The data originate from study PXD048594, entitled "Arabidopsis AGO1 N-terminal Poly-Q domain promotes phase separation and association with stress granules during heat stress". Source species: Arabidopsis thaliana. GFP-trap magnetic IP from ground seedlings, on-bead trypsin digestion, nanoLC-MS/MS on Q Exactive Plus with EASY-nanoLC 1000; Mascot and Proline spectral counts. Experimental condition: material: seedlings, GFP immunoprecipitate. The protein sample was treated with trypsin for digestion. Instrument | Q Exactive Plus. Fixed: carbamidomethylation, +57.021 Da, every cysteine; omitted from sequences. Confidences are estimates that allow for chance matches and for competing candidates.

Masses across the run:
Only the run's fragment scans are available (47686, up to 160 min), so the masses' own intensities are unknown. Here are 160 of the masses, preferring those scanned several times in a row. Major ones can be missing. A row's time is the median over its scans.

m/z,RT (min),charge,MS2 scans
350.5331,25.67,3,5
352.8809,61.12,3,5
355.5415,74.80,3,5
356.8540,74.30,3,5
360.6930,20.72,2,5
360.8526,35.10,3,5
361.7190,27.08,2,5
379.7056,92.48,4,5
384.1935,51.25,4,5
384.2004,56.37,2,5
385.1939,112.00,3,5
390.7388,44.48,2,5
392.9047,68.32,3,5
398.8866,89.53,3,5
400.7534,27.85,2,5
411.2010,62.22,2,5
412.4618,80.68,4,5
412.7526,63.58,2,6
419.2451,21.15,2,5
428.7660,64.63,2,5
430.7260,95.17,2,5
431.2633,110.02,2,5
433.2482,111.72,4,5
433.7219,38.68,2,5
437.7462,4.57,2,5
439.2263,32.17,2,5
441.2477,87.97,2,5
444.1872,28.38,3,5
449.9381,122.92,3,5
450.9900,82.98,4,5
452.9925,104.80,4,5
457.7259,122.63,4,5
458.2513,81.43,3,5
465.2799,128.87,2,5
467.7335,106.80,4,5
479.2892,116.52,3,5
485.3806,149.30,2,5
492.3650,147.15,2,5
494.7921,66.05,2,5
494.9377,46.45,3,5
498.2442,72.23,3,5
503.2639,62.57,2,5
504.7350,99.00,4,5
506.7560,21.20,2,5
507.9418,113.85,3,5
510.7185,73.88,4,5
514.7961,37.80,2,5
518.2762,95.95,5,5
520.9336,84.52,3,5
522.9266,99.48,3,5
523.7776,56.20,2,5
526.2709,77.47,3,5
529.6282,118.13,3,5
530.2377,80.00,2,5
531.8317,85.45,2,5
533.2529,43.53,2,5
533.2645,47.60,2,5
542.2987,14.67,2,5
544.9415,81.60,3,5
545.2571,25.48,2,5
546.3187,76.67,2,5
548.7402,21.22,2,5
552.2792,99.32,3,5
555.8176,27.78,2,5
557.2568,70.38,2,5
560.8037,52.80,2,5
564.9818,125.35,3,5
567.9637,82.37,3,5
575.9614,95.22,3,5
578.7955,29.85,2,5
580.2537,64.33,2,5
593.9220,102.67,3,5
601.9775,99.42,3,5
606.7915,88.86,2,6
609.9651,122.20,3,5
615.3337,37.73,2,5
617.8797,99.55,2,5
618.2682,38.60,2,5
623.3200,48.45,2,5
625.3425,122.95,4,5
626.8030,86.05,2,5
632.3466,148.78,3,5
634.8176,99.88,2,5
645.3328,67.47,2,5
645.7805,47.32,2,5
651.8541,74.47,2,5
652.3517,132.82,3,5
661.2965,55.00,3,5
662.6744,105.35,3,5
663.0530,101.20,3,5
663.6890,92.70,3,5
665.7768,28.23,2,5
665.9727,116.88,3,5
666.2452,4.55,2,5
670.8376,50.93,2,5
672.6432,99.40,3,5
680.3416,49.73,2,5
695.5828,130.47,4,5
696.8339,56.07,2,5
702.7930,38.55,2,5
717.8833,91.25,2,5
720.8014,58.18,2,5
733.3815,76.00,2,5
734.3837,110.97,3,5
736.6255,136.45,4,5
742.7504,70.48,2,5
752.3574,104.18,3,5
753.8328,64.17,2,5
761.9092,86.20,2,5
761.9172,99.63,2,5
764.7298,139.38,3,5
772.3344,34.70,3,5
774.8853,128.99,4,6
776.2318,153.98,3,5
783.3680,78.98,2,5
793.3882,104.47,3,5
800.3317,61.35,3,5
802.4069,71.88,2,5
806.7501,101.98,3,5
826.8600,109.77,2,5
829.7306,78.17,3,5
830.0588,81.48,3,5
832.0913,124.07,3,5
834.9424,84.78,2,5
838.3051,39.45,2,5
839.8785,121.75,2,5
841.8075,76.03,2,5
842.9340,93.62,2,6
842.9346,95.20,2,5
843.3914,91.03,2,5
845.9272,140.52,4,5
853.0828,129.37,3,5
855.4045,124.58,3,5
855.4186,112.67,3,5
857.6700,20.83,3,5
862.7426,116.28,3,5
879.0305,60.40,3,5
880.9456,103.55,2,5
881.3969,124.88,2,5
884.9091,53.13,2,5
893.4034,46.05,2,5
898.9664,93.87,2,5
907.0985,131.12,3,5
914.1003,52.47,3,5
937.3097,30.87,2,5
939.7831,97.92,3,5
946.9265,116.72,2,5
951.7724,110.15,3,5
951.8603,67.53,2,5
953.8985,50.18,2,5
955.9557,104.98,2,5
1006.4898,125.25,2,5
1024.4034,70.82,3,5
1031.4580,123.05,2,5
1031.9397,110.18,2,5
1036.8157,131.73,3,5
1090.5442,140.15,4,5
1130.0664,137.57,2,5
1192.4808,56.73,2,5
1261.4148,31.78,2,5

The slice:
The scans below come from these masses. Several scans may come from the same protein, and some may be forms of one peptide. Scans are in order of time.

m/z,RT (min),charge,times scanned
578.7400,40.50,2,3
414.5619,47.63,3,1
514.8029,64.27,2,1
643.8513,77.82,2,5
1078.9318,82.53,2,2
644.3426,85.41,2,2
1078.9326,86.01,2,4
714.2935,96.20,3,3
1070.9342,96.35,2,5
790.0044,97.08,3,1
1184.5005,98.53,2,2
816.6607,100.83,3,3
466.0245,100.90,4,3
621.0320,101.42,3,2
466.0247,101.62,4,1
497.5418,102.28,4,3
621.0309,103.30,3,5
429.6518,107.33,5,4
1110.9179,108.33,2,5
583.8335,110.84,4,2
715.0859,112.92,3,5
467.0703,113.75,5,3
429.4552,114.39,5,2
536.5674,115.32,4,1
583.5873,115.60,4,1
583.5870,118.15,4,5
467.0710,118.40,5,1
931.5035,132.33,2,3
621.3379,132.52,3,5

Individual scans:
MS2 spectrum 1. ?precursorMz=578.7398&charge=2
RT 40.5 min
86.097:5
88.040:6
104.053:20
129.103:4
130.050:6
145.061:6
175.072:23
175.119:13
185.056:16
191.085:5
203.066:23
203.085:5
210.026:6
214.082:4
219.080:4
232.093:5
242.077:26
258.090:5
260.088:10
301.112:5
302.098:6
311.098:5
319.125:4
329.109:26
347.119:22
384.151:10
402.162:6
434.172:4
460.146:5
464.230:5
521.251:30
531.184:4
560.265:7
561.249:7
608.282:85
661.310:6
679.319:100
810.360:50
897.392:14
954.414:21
Proposed sequence: DSGSMASGSMAR, near certain, 99%
From: Protein argonaute 1 (AGO1, O04379)
Marked peaks:
175.119 → y1
464.230 → y4
521.251 → y5
608.282 → y6
679.319 → y7
810.360 → y8
897.392 → y9
954.414 → y10
203.066 → b2
260.088 → b3
347.119 → b4
661.310 → y7-H2O
185.056 → b2-H2O
242.077 → b3-H2O
329.109 → b4-H2O
460.146 → b5-H2O
531.184 → b6-H2O
88.040 → a1
175.072 → a2
232.093 → a3
319.125 → a4
145.061 → int(SG)
191.085 → int(SM-CO)
203.085 → int(MA)
219.080 → int(SM)
104.053 → imm(M)

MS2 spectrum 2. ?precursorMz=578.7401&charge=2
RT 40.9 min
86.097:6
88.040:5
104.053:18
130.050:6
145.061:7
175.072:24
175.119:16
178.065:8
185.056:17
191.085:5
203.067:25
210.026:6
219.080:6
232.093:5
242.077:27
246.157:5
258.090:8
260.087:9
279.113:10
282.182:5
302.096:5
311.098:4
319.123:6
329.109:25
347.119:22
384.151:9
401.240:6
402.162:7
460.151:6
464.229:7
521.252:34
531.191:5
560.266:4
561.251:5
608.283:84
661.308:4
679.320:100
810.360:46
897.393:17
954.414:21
Same precursor as scan 1 and at about the same time. Recurring here: scan 1's y1, y4, y5, y6, y7, y8, y9 and y10.
Proposed sequence: DSGSMASGSMAR, near certain, 99%
From: Protein argonaute 1 (AGO1, O04379)
Marked peaks:
175.119 → y1
246.157 → y2
464.229 → y4
521.252 → y5
608.283 → y6
679.320 → y7
810.360 → y8
897.393 → y9
954.414 → y10
203.067 → b2
260.087 → b3
347.119 → b4
661.308 → y7-H2O
185.056 → b2-H2O
242.077 → b3-H2O
329.109 → b4-H2O
460.151 → b5-H2O
531.191 → b6-H2O
88.040 → a1
175.072 → a2
232.093 → a3
319.123 → a4
145.061 → int(SG)
191.085 → int(SM-CO)
219.080 → int(SM)
104.053 → imm(M)

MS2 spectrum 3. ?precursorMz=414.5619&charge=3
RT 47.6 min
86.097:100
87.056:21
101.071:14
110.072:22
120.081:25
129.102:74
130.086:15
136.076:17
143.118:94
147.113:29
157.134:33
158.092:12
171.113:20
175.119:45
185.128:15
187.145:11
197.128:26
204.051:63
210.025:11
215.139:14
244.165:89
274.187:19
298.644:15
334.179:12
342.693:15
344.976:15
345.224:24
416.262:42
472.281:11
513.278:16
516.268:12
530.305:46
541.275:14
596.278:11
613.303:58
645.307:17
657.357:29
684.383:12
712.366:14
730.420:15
Proposed sequence: STRGPNVNAAVR, near certain, 99%
From: Protein argonaute 1 (AGO1, O04379)
Marked peaks:
175.119 → y1
274.187 → y2
345.224 → y3
416.262 → y4
530.305 → y5
613.303 → b6
712.366 → b7
158.092 → y1-NH3
513.278 → y5-NH3
596.278 → b6-NH3
298.644 → b6-NH3++
684.383 → a7
87.056 → imm(N)

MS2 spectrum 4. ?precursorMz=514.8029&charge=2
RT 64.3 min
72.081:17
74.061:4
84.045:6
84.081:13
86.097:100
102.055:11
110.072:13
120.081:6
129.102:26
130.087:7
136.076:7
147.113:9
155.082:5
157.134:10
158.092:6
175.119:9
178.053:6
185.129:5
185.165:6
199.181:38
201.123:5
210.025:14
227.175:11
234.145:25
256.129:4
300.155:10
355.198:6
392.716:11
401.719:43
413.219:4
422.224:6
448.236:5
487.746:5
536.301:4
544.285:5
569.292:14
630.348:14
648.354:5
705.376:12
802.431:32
Proposed sequence: ILPGTVVDSK, near certain, 99%
From: Protein argonaute 1 (AGO1, O04379)
Marked peaks:
147.113 → y1
234.145 → y2
448.236 → y4
648.354 → y6
705.376 → y7
802.431 → y8
401.719 → y8++
227.175 → b2
129.102 → y1-H2O
130.087 → y1-NH3
630.348 → y6-H2O
392.716 → y8-H2O++
199.181 → a2
155.082 → int(PG)
201.123 → int(TV)
256.129 → int(PGT)
355.198 → int(PGTV)
569.292 → int(PGTVVD)
72.081 → imm(V)
74.061 → imm(T)
84.081 → imm(K-NH3)
86.097 → imm(L/I)

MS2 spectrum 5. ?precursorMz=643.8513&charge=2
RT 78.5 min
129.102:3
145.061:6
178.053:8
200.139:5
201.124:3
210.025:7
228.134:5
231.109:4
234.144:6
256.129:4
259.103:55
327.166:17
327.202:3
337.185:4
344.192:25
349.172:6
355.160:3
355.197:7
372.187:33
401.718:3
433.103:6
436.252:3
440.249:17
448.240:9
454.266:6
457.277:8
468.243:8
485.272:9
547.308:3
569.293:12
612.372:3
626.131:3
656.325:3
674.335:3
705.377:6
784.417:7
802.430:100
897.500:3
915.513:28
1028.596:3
Against scan 4, the neutral mass is about 258.10 Da heavier. Recurring here: scan 4's y2, y4, y7, y8 and y8++. Shifted by that mass: that scan's b2 to 485.272 (b5 here).
Proposed sequence: SGNILPGTVVDSK, near certain, 99%
From: Protein argonaute 1 (AGO1, O04379)
Marked peaks:
234.144 → y2
349.172 → y3
448.240 → y4
547.308 → y5
705.377 → y7
802.430 → y8
401.718 → y8++
915.513 → y9
1028.596 → y10
145.061 → b2
259.103 → b3
372.187 → b4
485.272 → b5
129.102 → y1-H2O
784.417 → y8-H2O
897.500 → y9-H2O
355.160 → b4-NH3
468.243 → b5-NH3
231.109 → a3
344.192 → a4
457.277 → a5
200.139 → int(NI-CO)
201.124 → int(TV)
228.134 → int(NI)
256.129 → int(PGT)
355.197 → int(PGTV)
454.266 → int(PGTVV)
569.293 → int(PGTVVD)

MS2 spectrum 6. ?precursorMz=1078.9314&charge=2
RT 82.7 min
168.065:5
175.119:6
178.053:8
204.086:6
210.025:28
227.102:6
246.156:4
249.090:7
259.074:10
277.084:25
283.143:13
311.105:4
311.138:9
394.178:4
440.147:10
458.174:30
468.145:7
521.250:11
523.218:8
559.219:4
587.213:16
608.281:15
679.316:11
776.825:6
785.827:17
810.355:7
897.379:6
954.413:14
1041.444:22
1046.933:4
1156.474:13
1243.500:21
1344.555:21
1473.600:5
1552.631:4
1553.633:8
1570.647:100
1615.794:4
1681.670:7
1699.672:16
Relative to scan 2, this peptide measures about 1000.38 Da heavier. Recurring here: scan 2's y1, y2, y5, y6, y7, y8, y9 and y10.
Proposed sequence: FYM(+15.99)EPETSDSGSMASGSMAR, near certain, 99%
From: Protein argonaute 1 (AGO1, O04379)
Marked peaks:
175.119 → y1
246.156 → y2
521.250 → y5
608.281 → y6
679.316 → y7
810.355 → y8
897.379 → y9
954.413 → y10
1041.444 → y11
1156.474 → y12
1243.500 → y13
1344.555 → y14
1473.600 → y15
1570.647 → y16
785.827 → y16++
1699.672 → y17
311.138 → b2
458.174 → b3
587.213 → b4
1552.631 → y16-H2O
1553.633 → y16-NH3
776.825 → y16-H2O++
1681.670 → y17-H2O
394.178 → b3-CH4SO
523.218 → b4-CH4SO
283.143 → a2
559.219 → a4
1046.933 → parent-CH4SO++
227.102 → int(EP)
249.090 → int(M(+15.99)E-CO)
259.074 → int(M(+15.99)E-H2O)
277.084 → int(M(+15.99)E)
311.105 → int(YM(+15.99))
440.147 → int(YM(+15.99)E)

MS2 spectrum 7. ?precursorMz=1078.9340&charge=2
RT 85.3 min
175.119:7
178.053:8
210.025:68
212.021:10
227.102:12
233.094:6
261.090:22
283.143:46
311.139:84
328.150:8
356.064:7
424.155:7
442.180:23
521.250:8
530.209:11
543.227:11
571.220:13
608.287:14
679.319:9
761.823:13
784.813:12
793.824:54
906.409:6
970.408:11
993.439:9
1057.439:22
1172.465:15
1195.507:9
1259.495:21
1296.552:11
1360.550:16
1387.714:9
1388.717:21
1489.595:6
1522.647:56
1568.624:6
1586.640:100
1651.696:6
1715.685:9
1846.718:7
Same precursor as scan 6, but 3 min later. A modification may sit on another residue here, which would move the fragments between the two sites. The peaks in common include that scan's b2, y1, y5, y6 and y7.
Proposed sequence: FYMEPETSDSGSM(+15.99)ASGSMAR, near certain, 99%
From: Protein argonaute 1 (AGO1, O04379)
Marked peaks:
175.119 → y1
521.250 → y5
608.287 → y6
679.319 → y7
970.408 → y10
1057.439 → y11
1172.465 → y12
1259.495 → y13
1360.550 → y14
1489.595 → y15
1586.640 → y16
793.824 → y16++
1715.685 → y17
1846.718 → y18
311.139 → b2
442.180 → b3
571.220 → b4
906.409 → y10-CH4SO
993.439 → y11-CH4SO
1195.507 → y13-CH4SO
1296.552 → y14-CH4SO
1522.647 → y16-CH4SO
1568.624 → y16-H2O
761.823 → y16-CH4SO++
784.813 → y16-H2O++
1651.696 → y17-CH4SO
283.143 → a2
543.227 → a4
227.102 → int(EP)
233.094 → int(ME-CO)
261.090 → int(ME)
328.150 → int(PET)
424.155 → int(YME)
530.209 → int(PETSD)

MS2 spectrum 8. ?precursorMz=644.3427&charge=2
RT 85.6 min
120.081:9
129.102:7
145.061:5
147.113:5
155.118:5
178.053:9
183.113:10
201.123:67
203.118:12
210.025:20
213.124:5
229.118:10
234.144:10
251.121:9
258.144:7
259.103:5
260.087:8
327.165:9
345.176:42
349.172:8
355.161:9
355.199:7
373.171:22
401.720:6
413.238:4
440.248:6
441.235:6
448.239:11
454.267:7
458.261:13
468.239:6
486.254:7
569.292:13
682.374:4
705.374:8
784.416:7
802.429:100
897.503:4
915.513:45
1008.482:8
Relative to scan 5, the neutral mass is about 0.98 Da heavier. The peaks in common include scan 5's b2, y2, y3, y4, y7, y8, y8++ and y9. Shifted by that mass: scan 5's b3 to 260.087, b4 to 373.171, b5 to 486.254.
Proposed sequence: SGN(+0.98)ILPGTVVDSK, very likely, 95%
From: Protein argonaute 1 (AGO1, O04379)
Marked peaks:
147.113 → y1
234.144 → y2
349.172 → y3
448.239 → y4
705.374 → y7
802.429 → y8
401.720 → y8++
915.513 → y9
458.261 → y9++
145.061 → b2
260.087 → b3
373.171 → b4
486.254 → b5
129.102 → y1-H2O
784.416 → y8-H2O
897.503 → y9-H2O
355.161 → b4-H2O
345.176 → a4
183.113 → int(TV-H2O)
201.123 → int(TV)
229.118 → int(N(+0.98)I)
258.144 → int(GTV)
355.199 → int(PGTV)
454.267 → int(PGTVV)
569.292 → int(PGTVVD)

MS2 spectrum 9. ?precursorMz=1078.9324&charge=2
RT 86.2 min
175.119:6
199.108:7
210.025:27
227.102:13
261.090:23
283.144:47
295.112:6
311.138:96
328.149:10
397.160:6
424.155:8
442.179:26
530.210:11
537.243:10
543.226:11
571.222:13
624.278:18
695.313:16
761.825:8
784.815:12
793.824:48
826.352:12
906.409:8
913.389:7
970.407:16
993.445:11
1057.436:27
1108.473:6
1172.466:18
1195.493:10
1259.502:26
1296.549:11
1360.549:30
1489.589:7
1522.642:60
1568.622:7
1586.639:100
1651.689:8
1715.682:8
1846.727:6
Same precursor as scan 7. A modification may sit on another residue here, which would move the fragments between the two sites. Shared peaks include scan 7's y12, y13, y14, y15, y16, y16++, y17 and y18.
Proposed sequence: FYMEPETSDSGSMASGSM(+15.99)AR, near certain, 99%
From: Protein argonaute 1 (AGO1, O04379)
Marked peaks:
175.119 → y1
537.243 → y5
624.278 → y6
695.313 → y7
826.352 → y8
913.389 → y9
970.407 → y10
1057.436 → y11
1172.466 → y12
1259.502 → y13
1360.549 → y14
1489.589 → y15
1586.639 → y16
793.824 → y16++
1715.682 → y17
1846.727 → y18
311.138 → b2
442.179 → b3
571.222 → b4
906.409 → y10-CH4SO
993.445 → y11-CH4SO
1108.473 → y12-CH4SO
1195.493 → y13-CH4SO
1296.549 → y14-CH4SO
1522.642 → y16-CH4SO
1568.622 → y16-H2O
761.825 → y16-CH4SO++
784.815 → y16-H2O++
1651.689 → y17-CH4SO
283.144 → a2
543.226 → a4
199.108 → int(EP-CO)
227.102 → int(EP)
261.090 → int(ME)
295.112 → int(YM)
328.149 → int(PET)
424.155 → int(YME)
530.210 → int(PETSD)

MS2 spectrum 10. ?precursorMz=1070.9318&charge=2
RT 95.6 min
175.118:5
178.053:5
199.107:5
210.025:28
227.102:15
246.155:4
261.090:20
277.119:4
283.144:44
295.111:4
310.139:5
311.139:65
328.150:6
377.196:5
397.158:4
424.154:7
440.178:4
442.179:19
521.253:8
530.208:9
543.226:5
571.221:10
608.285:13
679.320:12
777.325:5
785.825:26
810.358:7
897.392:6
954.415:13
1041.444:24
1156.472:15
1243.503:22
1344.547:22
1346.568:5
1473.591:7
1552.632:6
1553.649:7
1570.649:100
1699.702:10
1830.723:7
Against scan 6, the neutral mass is about 16.00 Da lighter. Recurring here: scan 6's y11, y12, y13, y14, y15, y16, y16++ and y17. Shifted by that mass: scan 6's b3 to 442.179, b4 to 571.221.
Proposed sequence: FYMEPETSDSGSMASGSMAR, near certain, 99%
From: Protein argonaute 1 (AGO1, O04379)
Marked peaks:
175.118 → y1
246.155 → y2
377.196 → y3
521.253 → y5
608.285 → y6
679.320 → y7
810.358 → y8
897.392 → y9
954.415 → y10
1041.444 → y11
1156.472 → y12
1243.503 → y13
1344.547 → y14
1473.591 → y15
1570.649 → y16
785.825 → y16++
1699.702 → y17
1830.723 → y18
311.139 → b2
442.179 → b3
571.221 → b4
1552.632 → y16-H2O
283.144 → a2
543.226 → a4
199.107 → int(EP-CO)
227.102 → int(EP)
261.090 → int(ME)
295.111 → int(YM)
310.139 → int(PET-H2O)
328.150 → int(PET)
424.154 → int(YME)
530.208 → int(PETSD)

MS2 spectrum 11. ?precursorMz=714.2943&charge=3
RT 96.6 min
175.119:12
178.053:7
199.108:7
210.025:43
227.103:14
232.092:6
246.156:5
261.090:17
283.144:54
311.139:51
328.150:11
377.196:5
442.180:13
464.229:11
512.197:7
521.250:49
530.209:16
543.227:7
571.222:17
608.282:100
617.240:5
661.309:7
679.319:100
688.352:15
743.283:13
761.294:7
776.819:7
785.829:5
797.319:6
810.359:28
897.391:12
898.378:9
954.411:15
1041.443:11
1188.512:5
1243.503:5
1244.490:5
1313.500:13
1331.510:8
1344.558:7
The same neutral mass as scan 10, at another charge. Shared peaks include scan 10's y7, y8, y9, y10, y11, y13, y14 and y16++.
Proposed sequence: FYMEPETSDSGSMASGSMAR, near certain, 99%
From: Protein argonaute 1 (AGO1, O04379)
Marked peaks:
175.119 → y1
246.156 → y2
377.196 → y3
464.229 → y4
521.250 → y5
608.282 → y6
679.319 → y7
810.359 → y8
897.391 → y9
954.411 → y10
1041.443 → y11
1243.503 → y13
1344.558 → y14
785.829 → y16++
311.139 → b2
442.180 → b3
571.222 → b4
797.319 → b6
1331.510 → b12
661.309 → y7-H2O
776.819 → y16-H2O++
1313.500 → b12-H2O
283.144 → a2
543.227 → a4
199.108 → int(EP-CO)
227.103 → int(EP)
232.092 → int(SGS)
261.090 → int(ME)
328.150 → int(PET)
530.209 → int(PETSD)
617.240 → int(PETSDS)

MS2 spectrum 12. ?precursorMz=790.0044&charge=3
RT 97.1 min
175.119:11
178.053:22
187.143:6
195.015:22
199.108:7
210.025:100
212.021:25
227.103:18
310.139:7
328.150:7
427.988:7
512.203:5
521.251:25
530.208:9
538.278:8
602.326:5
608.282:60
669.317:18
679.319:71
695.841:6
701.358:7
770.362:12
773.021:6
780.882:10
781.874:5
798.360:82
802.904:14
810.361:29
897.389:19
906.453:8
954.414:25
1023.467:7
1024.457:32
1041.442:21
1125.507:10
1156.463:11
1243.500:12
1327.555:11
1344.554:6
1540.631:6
Compared with scan 11, the neutral mass is about 227.13 Da heavier. Recurring here: that scan's y6, y7, y8, y9, y10, y11, y13 and y14. Shifted by that mass: that scan's b2 to 538.278 (b4 here), b3 to 669.317 (b5 here), b4 to 798.360 (b6 here), b6 to 1024.457 (b8 here).
Proposed sequence: ARFYMEPETSDSGSMASGSMAR, near certain, 99%
From: Protein argonaute 1 (AGO1, O04379)
Marked peaks:
175.119 → y1
521.251 → y5
608.282 → y6
679.319 → y7
810.361 → y8
897.389 → y9
954.414 → y10
1041.442 → y11
1156.463 → y12
1243.500 → y13
1344.554 → y14
538.278 → b4
669.317 → b5
798.360 → b6
1024.457 → b8
1125.507 → b9
1327.555 → b11
1540.631 → b14-H2O
770.362 → a6
199.108 → int(EP-CO)
227.103 → int(EP)
310.139 → int(PET-H2O)
328.150 → int(PET)
530.208 → int(PETSD)

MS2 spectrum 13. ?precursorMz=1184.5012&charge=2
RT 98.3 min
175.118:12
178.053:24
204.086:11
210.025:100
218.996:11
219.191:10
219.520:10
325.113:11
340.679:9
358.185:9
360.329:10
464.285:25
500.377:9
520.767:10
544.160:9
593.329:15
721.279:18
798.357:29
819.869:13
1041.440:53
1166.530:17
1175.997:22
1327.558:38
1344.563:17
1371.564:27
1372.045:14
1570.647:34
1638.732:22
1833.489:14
The same neutral mass as scan 12, in a different charge state. Recurring here: that scan's b6, b11, y1 and y11.
Proposed sequence: ARFYMEPETSDSGSMASGSMAR, toss-up, 60% or another sequence or form, toss-up, 40%
From: Protein argonaute 1 (AGO1, O04379), if the peptide is right
Marked peaks:
175.118 → y1
1041.440 → y11
1570.647 → y16
798.357 → b6
1327.558 → b11
358.185 → b3-NH3
1175.997 → parent-NH3++

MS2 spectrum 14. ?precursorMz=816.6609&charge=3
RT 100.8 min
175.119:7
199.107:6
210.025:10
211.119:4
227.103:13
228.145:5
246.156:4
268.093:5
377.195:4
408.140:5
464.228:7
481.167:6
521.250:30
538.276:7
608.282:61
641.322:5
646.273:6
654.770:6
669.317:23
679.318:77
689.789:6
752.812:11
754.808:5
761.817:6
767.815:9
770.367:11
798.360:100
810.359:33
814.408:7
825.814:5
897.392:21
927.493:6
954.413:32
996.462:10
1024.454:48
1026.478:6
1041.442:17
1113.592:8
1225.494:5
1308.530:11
Against scan 12, this peptide measures about 79.97 Da heavier. Recurring here: that scan's y1, y5, y6, y7, y8, y9, y10 and y11.
Proposed sequence: ARFYMEPETS(+79.97)DSGSMASGSMAR, very likely, 90%
From: Protein argonaute 1 (AGO1, O04379)
Marked peaks:
175.119 → y1
246.156 → y2
377.195 → y3
464.228 → y4
521.250 → y5
608.282 → y6
679.318 → y7
810.359 → y8
897.392 → y9
954.413 → y10
1041.442 → y11
825.814 → y16++
228.145 → b2
538.276 → b4
669.317 → b5
798.360 → b6
1024.454 → b8
1225.494 → y13-H3PO4
211.119 → b2-NH3
641.322 → a5
770.367 → a6
996.462 → a8
199.107 → int(EP-CO)
227.103 → int(EP)

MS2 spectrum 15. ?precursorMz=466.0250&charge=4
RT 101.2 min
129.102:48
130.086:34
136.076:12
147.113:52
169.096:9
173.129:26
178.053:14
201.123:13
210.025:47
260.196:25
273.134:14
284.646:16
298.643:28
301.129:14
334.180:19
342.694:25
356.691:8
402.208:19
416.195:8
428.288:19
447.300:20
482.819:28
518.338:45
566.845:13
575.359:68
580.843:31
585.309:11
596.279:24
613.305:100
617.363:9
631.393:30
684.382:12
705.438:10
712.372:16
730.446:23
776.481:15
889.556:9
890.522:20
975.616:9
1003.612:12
Proposed sequence: STRGPNVNAAVRPLPALK, near certain, 99%
From: Protein argonaute 1 (AGO1, O04379)
Marked peaks:
147.113 → y1
260.196 → y2
428.288 → y4
447.300 → y8++
482.819 → y9++
518.338 → y10++
575.359 → y11++
730.446 → y14++
402.208 → b4
613.305 → b6
712.372 → b7
356.691 → b7++
129.102 → y1-H2O
130.086 → y1-NH3
566.845 → y11-NH3++
596.279 → b6-NH3
298.643 → b6-NH3++
585.309 → a6
684.382 → a7
169.096 → int(PA)

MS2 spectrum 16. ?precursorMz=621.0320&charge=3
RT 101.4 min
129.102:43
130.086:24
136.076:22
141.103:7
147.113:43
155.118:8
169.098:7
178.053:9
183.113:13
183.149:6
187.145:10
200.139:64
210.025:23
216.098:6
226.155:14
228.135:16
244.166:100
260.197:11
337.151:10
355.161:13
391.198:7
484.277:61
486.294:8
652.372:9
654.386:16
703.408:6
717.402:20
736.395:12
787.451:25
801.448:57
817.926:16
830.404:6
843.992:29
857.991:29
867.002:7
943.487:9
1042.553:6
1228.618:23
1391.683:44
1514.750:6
Proposed sequence: STRGPNVNAAVRPLPALK, toss-up, 60% or another sequence or form, toss-up, 40%
From: Protein argonaute 1 (AGO1, O04379), if the peptide is right
Marked peaks:
147.113 → y1
260.197 → y2
717.402 → b14++
801.448 → b16++
857.991 → b17++
129.102 → y1-H2O
130.086 → y1-NH3

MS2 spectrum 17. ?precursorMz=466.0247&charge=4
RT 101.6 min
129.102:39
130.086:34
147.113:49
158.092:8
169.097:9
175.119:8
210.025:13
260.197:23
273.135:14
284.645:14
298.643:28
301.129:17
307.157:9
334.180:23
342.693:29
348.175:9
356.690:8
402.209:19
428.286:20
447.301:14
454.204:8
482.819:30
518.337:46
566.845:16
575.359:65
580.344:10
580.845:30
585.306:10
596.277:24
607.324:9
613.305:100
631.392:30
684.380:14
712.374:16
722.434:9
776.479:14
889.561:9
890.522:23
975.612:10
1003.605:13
The same precursor as scan 15 and at about the same time. The peaks in common include scan 15's b7++, y1, y2, y4, y8++, y9++, y10++ and y11++.
Proposed sequence: STRGPNVNAAVRPLPALK, near certain, 99%
From: Protein argonaute 1 (AGO1, O04379)
Marked peaks:
147.113 → y1
260.197 → y2
428.286 → y4
447.301 → y8++
482.819 → y9++
518.337 → y10++
575.359 → y11++
402.209 → b4
613.305 → b6
307.157 → b6++
712.374 → b7
356.690 → b7++
129.102 → y1-H2O
130.086 → y1-NH3
566.845 → y11-NH3++
596.277 → b6-NH3
298.643 → b6-NH3++
348.175 → b7-NH3++
585.306 → a6
684.380 → a7
169.097 → int(PA)

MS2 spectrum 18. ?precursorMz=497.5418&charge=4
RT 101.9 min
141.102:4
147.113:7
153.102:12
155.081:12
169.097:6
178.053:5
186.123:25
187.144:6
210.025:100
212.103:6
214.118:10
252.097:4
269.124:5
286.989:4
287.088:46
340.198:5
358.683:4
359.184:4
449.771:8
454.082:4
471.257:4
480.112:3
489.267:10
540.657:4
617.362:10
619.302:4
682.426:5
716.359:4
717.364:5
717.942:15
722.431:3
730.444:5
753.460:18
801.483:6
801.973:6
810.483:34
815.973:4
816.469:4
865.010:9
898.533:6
Proposed sequence: GPNVNAAVRPLPALKENVK, near certain, 99%
From: Protein argonaute 1 (AGO1, O04379)
Marked peaks:
147.113 → y1
489.267 → y4
617.362 → y5
730.444 → y6
801.483 → y7
898.533 → y8
449.771 → y8++
682.426 → y12++
717.942 → y13++
753.460 → y14++
810.483 → y15++
540.657 → y15+++
155.081 → b2
269.124 → b3
471.257 → y4-H2O
801.973 → y15-NH3++
252.097 → b3-NH3

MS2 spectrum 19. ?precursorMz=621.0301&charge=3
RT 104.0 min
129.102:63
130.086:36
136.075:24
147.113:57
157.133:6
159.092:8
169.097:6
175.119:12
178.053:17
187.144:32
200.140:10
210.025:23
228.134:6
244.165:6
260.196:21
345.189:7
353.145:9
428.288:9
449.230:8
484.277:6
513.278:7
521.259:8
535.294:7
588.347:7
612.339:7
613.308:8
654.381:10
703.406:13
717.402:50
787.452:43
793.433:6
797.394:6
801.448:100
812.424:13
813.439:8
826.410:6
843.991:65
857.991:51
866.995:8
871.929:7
Same neutral mass as scan 17, in a different charge state, but 2 min later. Recurring here: that scan's b6, y1, y2 and y4.
Proposed sequence: STRGPNVNAAVRPLPALK, very likely, 90%
From: Protein argonaute 1 (AGO1, O04379)
Marked peaks:
147.113 → y1
260.196 → y2
428.288 → y4
345.189 → b3
613.308 → b6
826.410 → b8
449.230 → b9++
612.339 → b12++
717.402 → b14++
801.448 → b16++
857.991 → b17++
129.102 → y1-H2O
130.086 → y1-NH3
169.097 → int(PA)

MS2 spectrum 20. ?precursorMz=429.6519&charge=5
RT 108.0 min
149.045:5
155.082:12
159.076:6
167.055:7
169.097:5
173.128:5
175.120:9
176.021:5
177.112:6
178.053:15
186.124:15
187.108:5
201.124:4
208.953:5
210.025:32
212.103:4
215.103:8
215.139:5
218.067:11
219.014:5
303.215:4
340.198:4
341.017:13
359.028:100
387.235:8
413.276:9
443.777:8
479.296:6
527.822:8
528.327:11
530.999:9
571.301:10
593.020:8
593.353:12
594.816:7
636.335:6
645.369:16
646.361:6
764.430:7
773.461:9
Proposed sequence: GPNVN(+0.98)AAVRPLPALKENVKR, toss-up, 45% or GPN(+0.98)VNAAVRPLPALKENVKR, toss-up, 45%
Positional isomers that this scan does not fully resolve.
From: Protein argonaute 1 (AGO1, O04379)
Marked peaks for the first candidate:
175.120 → y1
303.215 → y2
645.369 → y5
773.461 → y6
387.235 → y6++
443.777 → y7++
479.296 → y8++
527.822 → y9++
530.999 → y14+++
593.020 → y16+++
155.082 → b2
593.353 → y16+++ iso1

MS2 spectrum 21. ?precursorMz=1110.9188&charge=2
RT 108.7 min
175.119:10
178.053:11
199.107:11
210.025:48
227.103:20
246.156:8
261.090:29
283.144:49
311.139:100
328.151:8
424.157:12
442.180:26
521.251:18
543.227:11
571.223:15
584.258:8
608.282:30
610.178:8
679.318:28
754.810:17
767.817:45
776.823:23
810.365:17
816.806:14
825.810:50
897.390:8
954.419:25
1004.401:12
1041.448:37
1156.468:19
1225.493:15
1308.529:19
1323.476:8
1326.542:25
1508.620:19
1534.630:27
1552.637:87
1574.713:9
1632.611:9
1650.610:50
Against scan 11, the neutral mass is about 79.96 Da heavier. Shared peaks include that scan's y2, y5, y6, y7, y8, y9, y10 and y11. Moved by the same mass, divided by the ion's charge: that scan's y13 to 1323.476, y16++ to 825.810.
Proposed sequence: FYMEPETS(+79.97)DSGSMASGSMAR, near certain, 99%
From: Protein argonaute 1 (AGO1, O04379)
Marked peaks:
175.119 → y1
246.156 → y2
521.251 → y5
608.282 → y6
679.318 → y7
810.365 → y8
897.390 → y9
954.419 → y10
1041.448 → y11
1156.468 → y12
1323.476 → y13
1650.610 → y16
825.810 → y16++
311.139 → b2
442.180 → b3
571.223 → b4
1225.493 → y13-H3PO4
1326.542 → y14-H3PO4
1552.637 → y16-H3PO4
1632.611 → y16-H2O
776.823 → y16-H3PO4++
816.806 → y16-H2O++
283.144 → a2
543.227 → a4
199.107 → int(EP-CO)
227.103 → int(EP)
261.090 → int(ME)
328.151 → int(PET)
424.157 → int(YME)
610.178 → int(PETS(+79.97)D)

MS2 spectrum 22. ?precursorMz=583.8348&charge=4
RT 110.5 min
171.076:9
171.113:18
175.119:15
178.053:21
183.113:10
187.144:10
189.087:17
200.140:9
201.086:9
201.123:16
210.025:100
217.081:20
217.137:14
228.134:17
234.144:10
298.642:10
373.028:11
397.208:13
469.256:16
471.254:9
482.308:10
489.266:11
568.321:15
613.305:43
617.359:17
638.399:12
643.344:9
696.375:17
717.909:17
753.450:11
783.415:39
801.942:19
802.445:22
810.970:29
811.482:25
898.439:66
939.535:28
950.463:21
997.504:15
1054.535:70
Compared with scan 18, the neutral mass is about 345.17 Da heavier. Shared peaks include that scan's y4, y5 and y14++.
Proposed sequence: STRGPNVN(+0.98)AAVRPLPALKENVK, very likely, 90%
From: Protein argonaute 1 (AGO1, O04379)
Marked peaks:
489.266 → y4
617.359 → y5
753.450 → y14++
810.970 → y15++
189.087 → b2
613.305 → b6
898.439 → b9
801.942 → b16++
696.375 → b20+++
471.254 → y4-H2O
171.076 → b2-H2O
298.642 → b6-NH3++
802.445 → b16++ iso1

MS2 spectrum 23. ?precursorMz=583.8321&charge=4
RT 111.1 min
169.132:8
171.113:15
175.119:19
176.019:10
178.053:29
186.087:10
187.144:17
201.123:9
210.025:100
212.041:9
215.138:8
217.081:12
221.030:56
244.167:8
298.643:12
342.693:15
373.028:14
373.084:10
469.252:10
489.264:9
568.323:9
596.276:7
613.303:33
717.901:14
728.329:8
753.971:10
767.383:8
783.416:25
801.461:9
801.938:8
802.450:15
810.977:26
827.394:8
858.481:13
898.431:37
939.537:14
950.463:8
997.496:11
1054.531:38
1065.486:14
Same precursor as scan 22. Recurring here: scan 22's b6, b9, b16++, y4 and y15++.
Proposed sequence: STRGPNVN(+0.98)AAVRPLPALKENVK, very likely, 90%
From: Protein argonaute 1 (AGO1, O04379)
Marked peaks:
489.264 → y4
810.977 → y15++
613.303 → b6
827.394 → b8
898.431 → b9
717.901 → b14++
801.938 → b16++
858.481 → b17++
802.450 → y15-NH3++
596.276 → b6-NH3
298.643 → b6-NH3++

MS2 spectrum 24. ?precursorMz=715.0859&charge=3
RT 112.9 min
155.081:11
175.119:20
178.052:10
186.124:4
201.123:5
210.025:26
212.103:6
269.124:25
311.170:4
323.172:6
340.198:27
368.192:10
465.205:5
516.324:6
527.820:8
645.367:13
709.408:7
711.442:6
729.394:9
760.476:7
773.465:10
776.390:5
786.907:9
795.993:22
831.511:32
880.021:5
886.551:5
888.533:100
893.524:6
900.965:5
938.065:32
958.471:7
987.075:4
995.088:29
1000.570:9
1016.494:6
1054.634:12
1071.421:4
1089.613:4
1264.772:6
Relative to scan 18, this peptide measures about 156.10 Da heavier. Shared peaks include that scan's b2 and b3. Shifted by that mass, divided by the ion's charge: scan 18's y4 to 645.367 (y5 here), y5 to 773.465 (y6 here), y6 to 886.551 (y7 here), y8 to 1054.634 (y9 here), y8++ to 527.820 (y9++ here).
Proposed sequence: GPNVNAAVRPLPALKENVKR, near certain, 99%
From: Protein argonaute 1 (AGO1, O04379)
Marked peaks:
175.119 → y1
516.324 → y4
645.367 → y5
773.465 → y6
886.551 → y7
1054.634 → y9
527.820 → y9++
1264.772 → y11
760.476 → y13++
795.993 → y14++
831.511 → y15++
888.533 → y16++
938.065 → y17++
995.088 → y18++
155.081 → b2
269.124 → b3
368.192 → b4
1089.613 → b11
880.021 → y16-NH3++
465.205 → b5-NH3
340.198 → a4
709.408 → parent-NH3+++
212.103 → int(PN)
311.170 → int(PNV)

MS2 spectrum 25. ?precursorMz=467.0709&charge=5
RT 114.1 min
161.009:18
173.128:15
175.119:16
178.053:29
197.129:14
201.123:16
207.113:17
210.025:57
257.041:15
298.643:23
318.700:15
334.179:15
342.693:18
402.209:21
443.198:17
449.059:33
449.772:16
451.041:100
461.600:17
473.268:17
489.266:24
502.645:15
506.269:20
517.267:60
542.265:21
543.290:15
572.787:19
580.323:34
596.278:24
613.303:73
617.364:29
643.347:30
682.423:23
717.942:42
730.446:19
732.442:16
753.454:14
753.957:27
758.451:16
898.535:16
Compared with scan 22, the neutral mass is about 0.99 Da lighter. Recurring here: scan 22's b6, y4, y5 and y14++.
Proposed sequence: STRGPNVNAAVRPLPALKENVK, very likely, 90%
From: Protein argonaute 1 (AGO1, O04379)
Marked peaks:
489.266 → y4
617.364 → y5
730.446 → y6
898.535 → y8
449.772 → y8++
682.423 → y12++
717.942 → y13++
753.454 → y14++
502.645 → y14+++
402.209 → b4
613.303 → b6
596.278 → b6-NH3
298.643 → b6-NH3++

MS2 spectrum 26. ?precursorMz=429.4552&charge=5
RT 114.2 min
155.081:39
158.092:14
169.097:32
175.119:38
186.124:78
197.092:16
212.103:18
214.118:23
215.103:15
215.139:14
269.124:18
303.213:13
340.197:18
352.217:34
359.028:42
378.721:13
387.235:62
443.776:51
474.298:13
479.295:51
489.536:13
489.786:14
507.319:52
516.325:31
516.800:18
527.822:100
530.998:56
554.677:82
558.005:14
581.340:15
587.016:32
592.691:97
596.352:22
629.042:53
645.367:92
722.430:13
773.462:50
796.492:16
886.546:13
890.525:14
Same neutral mass as scan 24, in a different charge state. Recurring here: that scan's b2, b3, y1, y4, y5, y6, y7 and y9++.
Proposed sequence: GPNVNAAVRPLPALKENVKR, near certain, 99%
From: Protein argonaute 1 (AGO1, O04379)
Marked peaks:
175.119 → y1
303.213 → y2
516.325 → y4
645.367 → y5
773.462 → y6
387.235 → y6++
886.546 → y7
443.776 → y7++
479.295 → y8++
527.822 → y9++
352.217 → y9+++
474.298 → y12+++
507.319 → y13+++
530.998 → y14+++
554.677 → y15+++
592.691 → y16+++
155.081 → b2
269.124 → b3
158.092 → y1-NH3
378.721 → y6-NH3++
169.097 → int(PA)
186.124 → int(NV-CO)
212.103 → int(PN)
214.118 → int(NV)

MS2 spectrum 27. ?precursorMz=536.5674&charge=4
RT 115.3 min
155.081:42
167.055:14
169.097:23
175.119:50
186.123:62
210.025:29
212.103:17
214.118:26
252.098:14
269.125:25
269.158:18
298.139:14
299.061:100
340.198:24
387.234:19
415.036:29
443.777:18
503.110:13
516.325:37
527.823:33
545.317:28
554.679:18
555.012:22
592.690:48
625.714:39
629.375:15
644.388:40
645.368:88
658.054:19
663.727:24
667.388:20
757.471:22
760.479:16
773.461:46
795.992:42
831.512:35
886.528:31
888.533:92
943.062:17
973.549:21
Same neutral mass as scan 26, at another charge. Shared peaks include scan 26's y4, y5, y6, y6++, y7++, y9++, y15+++ and y16+++.
Proposed sequence: GPNVNAAVRPLPALKENVKR, near certain, 99%
From: Protein argonaute 1 (AGO1, O04379)
Marked peaks:
175.119 → y1
516.325 → y4
645.368 → y5
773.461 → y6
387.234 → y6++
443.777 → y7++
527.823 → y9++
760.479 → y13++
795.992 → y14++
831.512 → y15++
554.679 → y15+++
888.533 → y16++
592.690 → y16+++
625.714 → y17+++
663.727 → y18+++
155.081 → b2
269.125 → b3
252.098 → b3-NH3
169.097 → int(PA)
186.123 → int(NV-CO)
212.103 → int(PN)
214.118 → int(NV)
555.012 → y15+++ iso1

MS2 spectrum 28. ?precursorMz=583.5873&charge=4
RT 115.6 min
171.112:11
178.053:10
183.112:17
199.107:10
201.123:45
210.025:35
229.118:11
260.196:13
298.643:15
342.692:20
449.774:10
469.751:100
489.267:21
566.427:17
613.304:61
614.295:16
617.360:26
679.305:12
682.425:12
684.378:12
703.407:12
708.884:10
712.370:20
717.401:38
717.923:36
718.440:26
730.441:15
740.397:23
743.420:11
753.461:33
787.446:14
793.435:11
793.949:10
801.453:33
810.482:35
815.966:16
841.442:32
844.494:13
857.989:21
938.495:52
The same neutral mass as scan 25, at another charge. Recurring here: that scan's b6, y4, y5, y6, y8++, y12++ and y14++.
Proposed sequence: STRGPNVNAAVRPLPALKENVK, very likely, 90%
From: Protein argonaute 1 (AGO1, O04379)
Marked peaks:
489.267 → y4
617.360 → y5
730.441 → y6
449.774 → y8++
682.425 → y12++
753.461 → y14++
810.482 → y15++
613.304 → b6
712.370 → b7
717.401 → b14++
801.453 → b16++
857.989 → b17++
298.643 → b6-NH3++
708.884 → b14-NH3++
684.378 → a7

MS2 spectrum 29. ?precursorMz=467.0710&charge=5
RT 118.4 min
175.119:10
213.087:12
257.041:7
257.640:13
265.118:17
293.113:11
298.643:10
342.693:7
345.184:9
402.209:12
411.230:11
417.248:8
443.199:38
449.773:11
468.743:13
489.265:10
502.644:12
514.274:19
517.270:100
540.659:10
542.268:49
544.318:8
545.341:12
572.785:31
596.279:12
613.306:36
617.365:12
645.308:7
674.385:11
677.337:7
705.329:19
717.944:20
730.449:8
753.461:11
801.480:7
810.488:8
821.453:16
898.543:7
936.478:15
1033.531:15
Same precursor as scan 25, but 4 min later. Recurring here: that scan's y4, y5, y6, y8, y8++, y13++, y14++ and y14+++.
Proposed sequence: STRGPNVNAAVRPLPALKENVK, near certain, 99%
From: Protein argonaute 1 (AGO1, O04379)
Marked peaks:
489.265 → y4
617.365 → y5
730.449 → y6
801.480 → y7
898.543 → y8
449.773 → y8++
717.944 → y13++
753.461 → y14++
502.644 → y14+++
810.488 → y15++
540.659 → y15+++
345.184 → b3
402.209 → b4
613.306 → b6
596.279 → b6-NH3
298.643 → b6-NH3++
Likely co-fragmented peptide: NRDGVYEPDFEKLER, 4+, precursor 467.48. Ions: y1 175.119, y3 417.248, b4 443.199, b5 542.268, y4 545.341, y5 674.385, b6 705.329, y6 821.453, y7 936.478, y8 1033.531

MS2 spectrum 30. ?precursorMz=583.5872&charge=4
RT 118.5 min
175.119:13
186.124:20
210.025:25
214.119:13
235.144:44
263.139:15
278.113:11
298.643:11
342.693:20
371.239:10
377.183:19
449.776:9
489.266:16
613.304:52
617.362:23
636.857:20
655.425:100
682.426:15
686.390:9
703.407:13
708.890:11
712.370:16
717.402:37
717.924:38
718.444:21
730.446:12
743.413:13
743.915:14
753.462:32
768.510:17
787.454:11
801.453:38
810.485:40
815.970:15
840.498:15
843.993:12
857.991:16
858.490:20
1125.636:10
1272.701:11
The same precursor as scan 28, but 3 min later. Recurring here: that scan's b17++, y4, y5, y6, y8++, y12++, y14++ and y15++.
Proposed sequence: STRGPNVNAAVRPLPALKENVK, very likely, 90%
From: Protein argonaute 1 (AGO1, O04379)
Marked peaks:
489.266 → y4
617.362 → y5
730.446 → y6
449.776 → y8++
682.426 → y12++
753.462 → y14++
810.485 → y15++
613.304 → b6
712.370 → b7
717.402 → b14++
801.453 → b16++
857.991 → b17++
298.643 → b6-NH3++
708.890 → b14-NH3++
858.490 → b17++ iso1

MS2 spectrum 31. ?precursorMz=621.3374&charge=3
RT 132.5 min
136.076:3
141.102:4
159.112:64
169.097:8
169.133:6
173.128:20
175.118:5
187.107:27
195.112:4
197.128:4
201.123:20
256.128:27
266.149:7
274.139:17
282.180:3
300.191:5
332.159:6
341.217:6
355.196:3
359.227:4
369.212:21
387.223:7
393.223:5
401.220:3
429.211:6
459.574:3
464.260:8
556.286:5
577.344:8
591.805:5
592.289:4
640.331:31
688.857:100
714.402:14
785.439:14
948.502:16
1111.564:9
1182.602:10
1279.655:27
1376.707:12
Proposed sequence: SVSIVPPAYYAHLAAFR, near certain, 99%
From: Protein argonaute 1 (AGO1, O04379) (or a close relative)
Marked peaks:
175.118 → y1
393.223 → y3
464.260 → y4
577.344 → y5
714.402 → y6
785.439 → y7
948.502 → y8
1111.564 → y9
556.286 → y9++
1182.602 → y10
591.805 → y10++
1279.655 → y11
640.331 → y11++
1376.707 → y12
688.857 → y12++
187.107 → b2
274.139 → b3
387.223 → b4
169.097 → b2-H2O
256.128 → b3-H2O
369.212 → b4-H2O
159.112 → a2
359.227 → a4
169.133 → int(VP-CO)
173.128 → int(SI-CO)
195.112 → int(PP)
197.128 → int(VP)
201.123 → int(SI)
266.149 → int(PPA)
282.180 → int(VSI-H2O)
300.191 → int(VSI)
332.159 → int(PAY)
429.211 → int(PPAY)
136.076 → imm(Y)

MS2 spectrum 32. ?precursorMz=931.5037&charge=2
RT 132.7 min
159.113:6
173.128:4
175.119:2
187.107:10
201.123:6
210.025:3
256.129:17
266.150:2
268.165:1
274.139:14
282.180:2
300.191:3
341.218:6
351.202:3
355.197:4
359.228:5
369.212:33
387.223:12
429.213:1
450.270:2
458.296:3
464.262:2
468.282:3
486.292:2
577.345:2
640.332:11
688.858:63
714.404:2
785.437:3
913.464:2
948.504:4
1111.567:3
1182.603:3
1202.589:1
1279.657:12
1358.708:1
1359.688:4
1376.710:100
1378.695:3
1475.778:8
Same neutral mass as scan 31, in a different charge state and at about the same time. The peaks in common include that scan's y7, y8, y9, y10, y11, y11++, y12 and y12++.
Proposed sequence: SVSIVPPAYYAHLAAFR, near certain, 99%
From: Protein argonaute 1 (AGO1, O04379) (or a close relative)
Marked peaks:
175.119 → y1
464.262 → y4
577.345 → y5
714.404 → y6
785.437 → y7
948.504 → y8
1111.567 → y9
1182.603 → y10
1279.657 → y11
640.332 → y11++
1376.710 → y12
688.858 → y12++
1475.778 → y13
187.107 → b2
274.139 → b3
387.223 → b4
486.292 → b5
1359.688 → y12-NH3
256.129 → b3-H2O
369.212 → b4-H2O
468.282 → b5-H2O
159.113 → a2
359.228 → a4
458.296 → a5
173.128 → int(SI-CO)
201.123 → int(SI)
266.150 → int(PPA)
282.180 → int(VSI-H2O)
300.191 → int(VSI)
429.213 → int(PPAY)

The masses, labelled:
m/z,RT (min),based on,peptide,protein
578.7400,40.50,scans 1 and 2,DSGSMASGSMAR,AGO1
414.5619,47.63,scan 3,STRGPNVNAAVR,AGO1
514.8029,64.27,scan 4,ILPGTVVDSK,AGO1
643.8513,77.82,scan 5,SGNILPGTVVDSK,AGO1
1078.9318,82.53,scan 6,FYM(+15.99)EPETSDSGSMASGSMAR,AGO1
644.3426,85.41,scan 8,SGN(+0.98)ILPGTVVDSK,AGO1
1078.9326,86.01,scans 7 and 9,FYMEPETSDSGSMASGSM(+15.99)AR,AGO1
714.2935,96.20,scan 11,FYMEPETSDSGSMASGSMAR,AGO1
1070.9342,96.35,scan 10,FYMEPETSDSGSMASGSMAR,AGO1
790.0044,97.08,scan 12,ARFYMEPETSDSGSMASGSMAR,AGO1
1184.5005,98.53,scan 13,ARFYMEPETSDSGSMASGSMAR (uncertain),"AGO1, if the peptide is right"
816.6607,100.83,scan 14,ARFYMEPETS(+79.97)DSGSMASGSMAR,AGO1
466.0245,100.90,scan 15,STRGPNVNAAVRPLPALK,AGO1
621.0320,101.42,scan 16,STRGPNVNAAVRPLPALK (uncertain),"AGO1, if the peptide is right"
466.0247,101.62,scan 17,STRGPNVNAAVRPLPALK,AGO1
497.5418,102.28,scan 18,GPNVNAAVRPLPALKENVK,AGO1
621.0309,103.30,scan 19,STRGPNVNAAVRPLPALK,AGO1
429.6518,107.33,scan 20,GPNVN(+0.98)AAVRPLPALKENVKR (site uncertain),AGO1
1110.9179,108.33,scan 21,FYMEPETS(+79.97)DSGSMASGSMAR,AGO1
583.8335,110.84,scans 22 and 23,STRGPNVN(+0.98)AAVRPLPALKENVK,AGO1
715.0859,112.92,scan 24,GPNVNAAVRPLPALKENVKR,AGO1
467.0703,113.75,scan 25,STRGPNVNAAVRPLPALKENVK,AGO1
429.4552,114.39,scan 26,GPNVNAAVRPLPALKENVKR,AGO1
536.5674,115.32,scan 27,GPNVNAAVRPLPALKENVKR,AGO1
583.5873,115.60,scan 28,STRGPNVNAAVRPLPALKENVK,AGO1
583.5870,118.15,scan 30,STRGPNVNAAVRPLPALKENVK,AGO1
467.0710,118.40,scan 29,STRGPNVNAAVRPLPALKENVK,AGO1
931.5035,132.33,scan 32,SVSIVPPAYYAHLAAFR,AGO1 (or a close relative)
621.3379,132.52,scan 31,SVSIVPPAYYAHLAAFR,AGO1 (or a close relative)

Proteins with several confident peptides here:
- Scans 1, 2, 3, 4, 5, 6, 7, 8, 9, 10, 11, 12, 14, 15, 17, 18, 19, 20, 21, 22, 23, 24, 25, 26, 27, 28, 29, 30, 31 and 32: 11 peptides of Protein argonaute 1 (AGO1, O04379). These scans cover residues 906-918, 975-1013 and 1021-1043 of its 1048 residues. 1 of the peptides could also come from a close relative. Scans 13 and 16 may belong here too.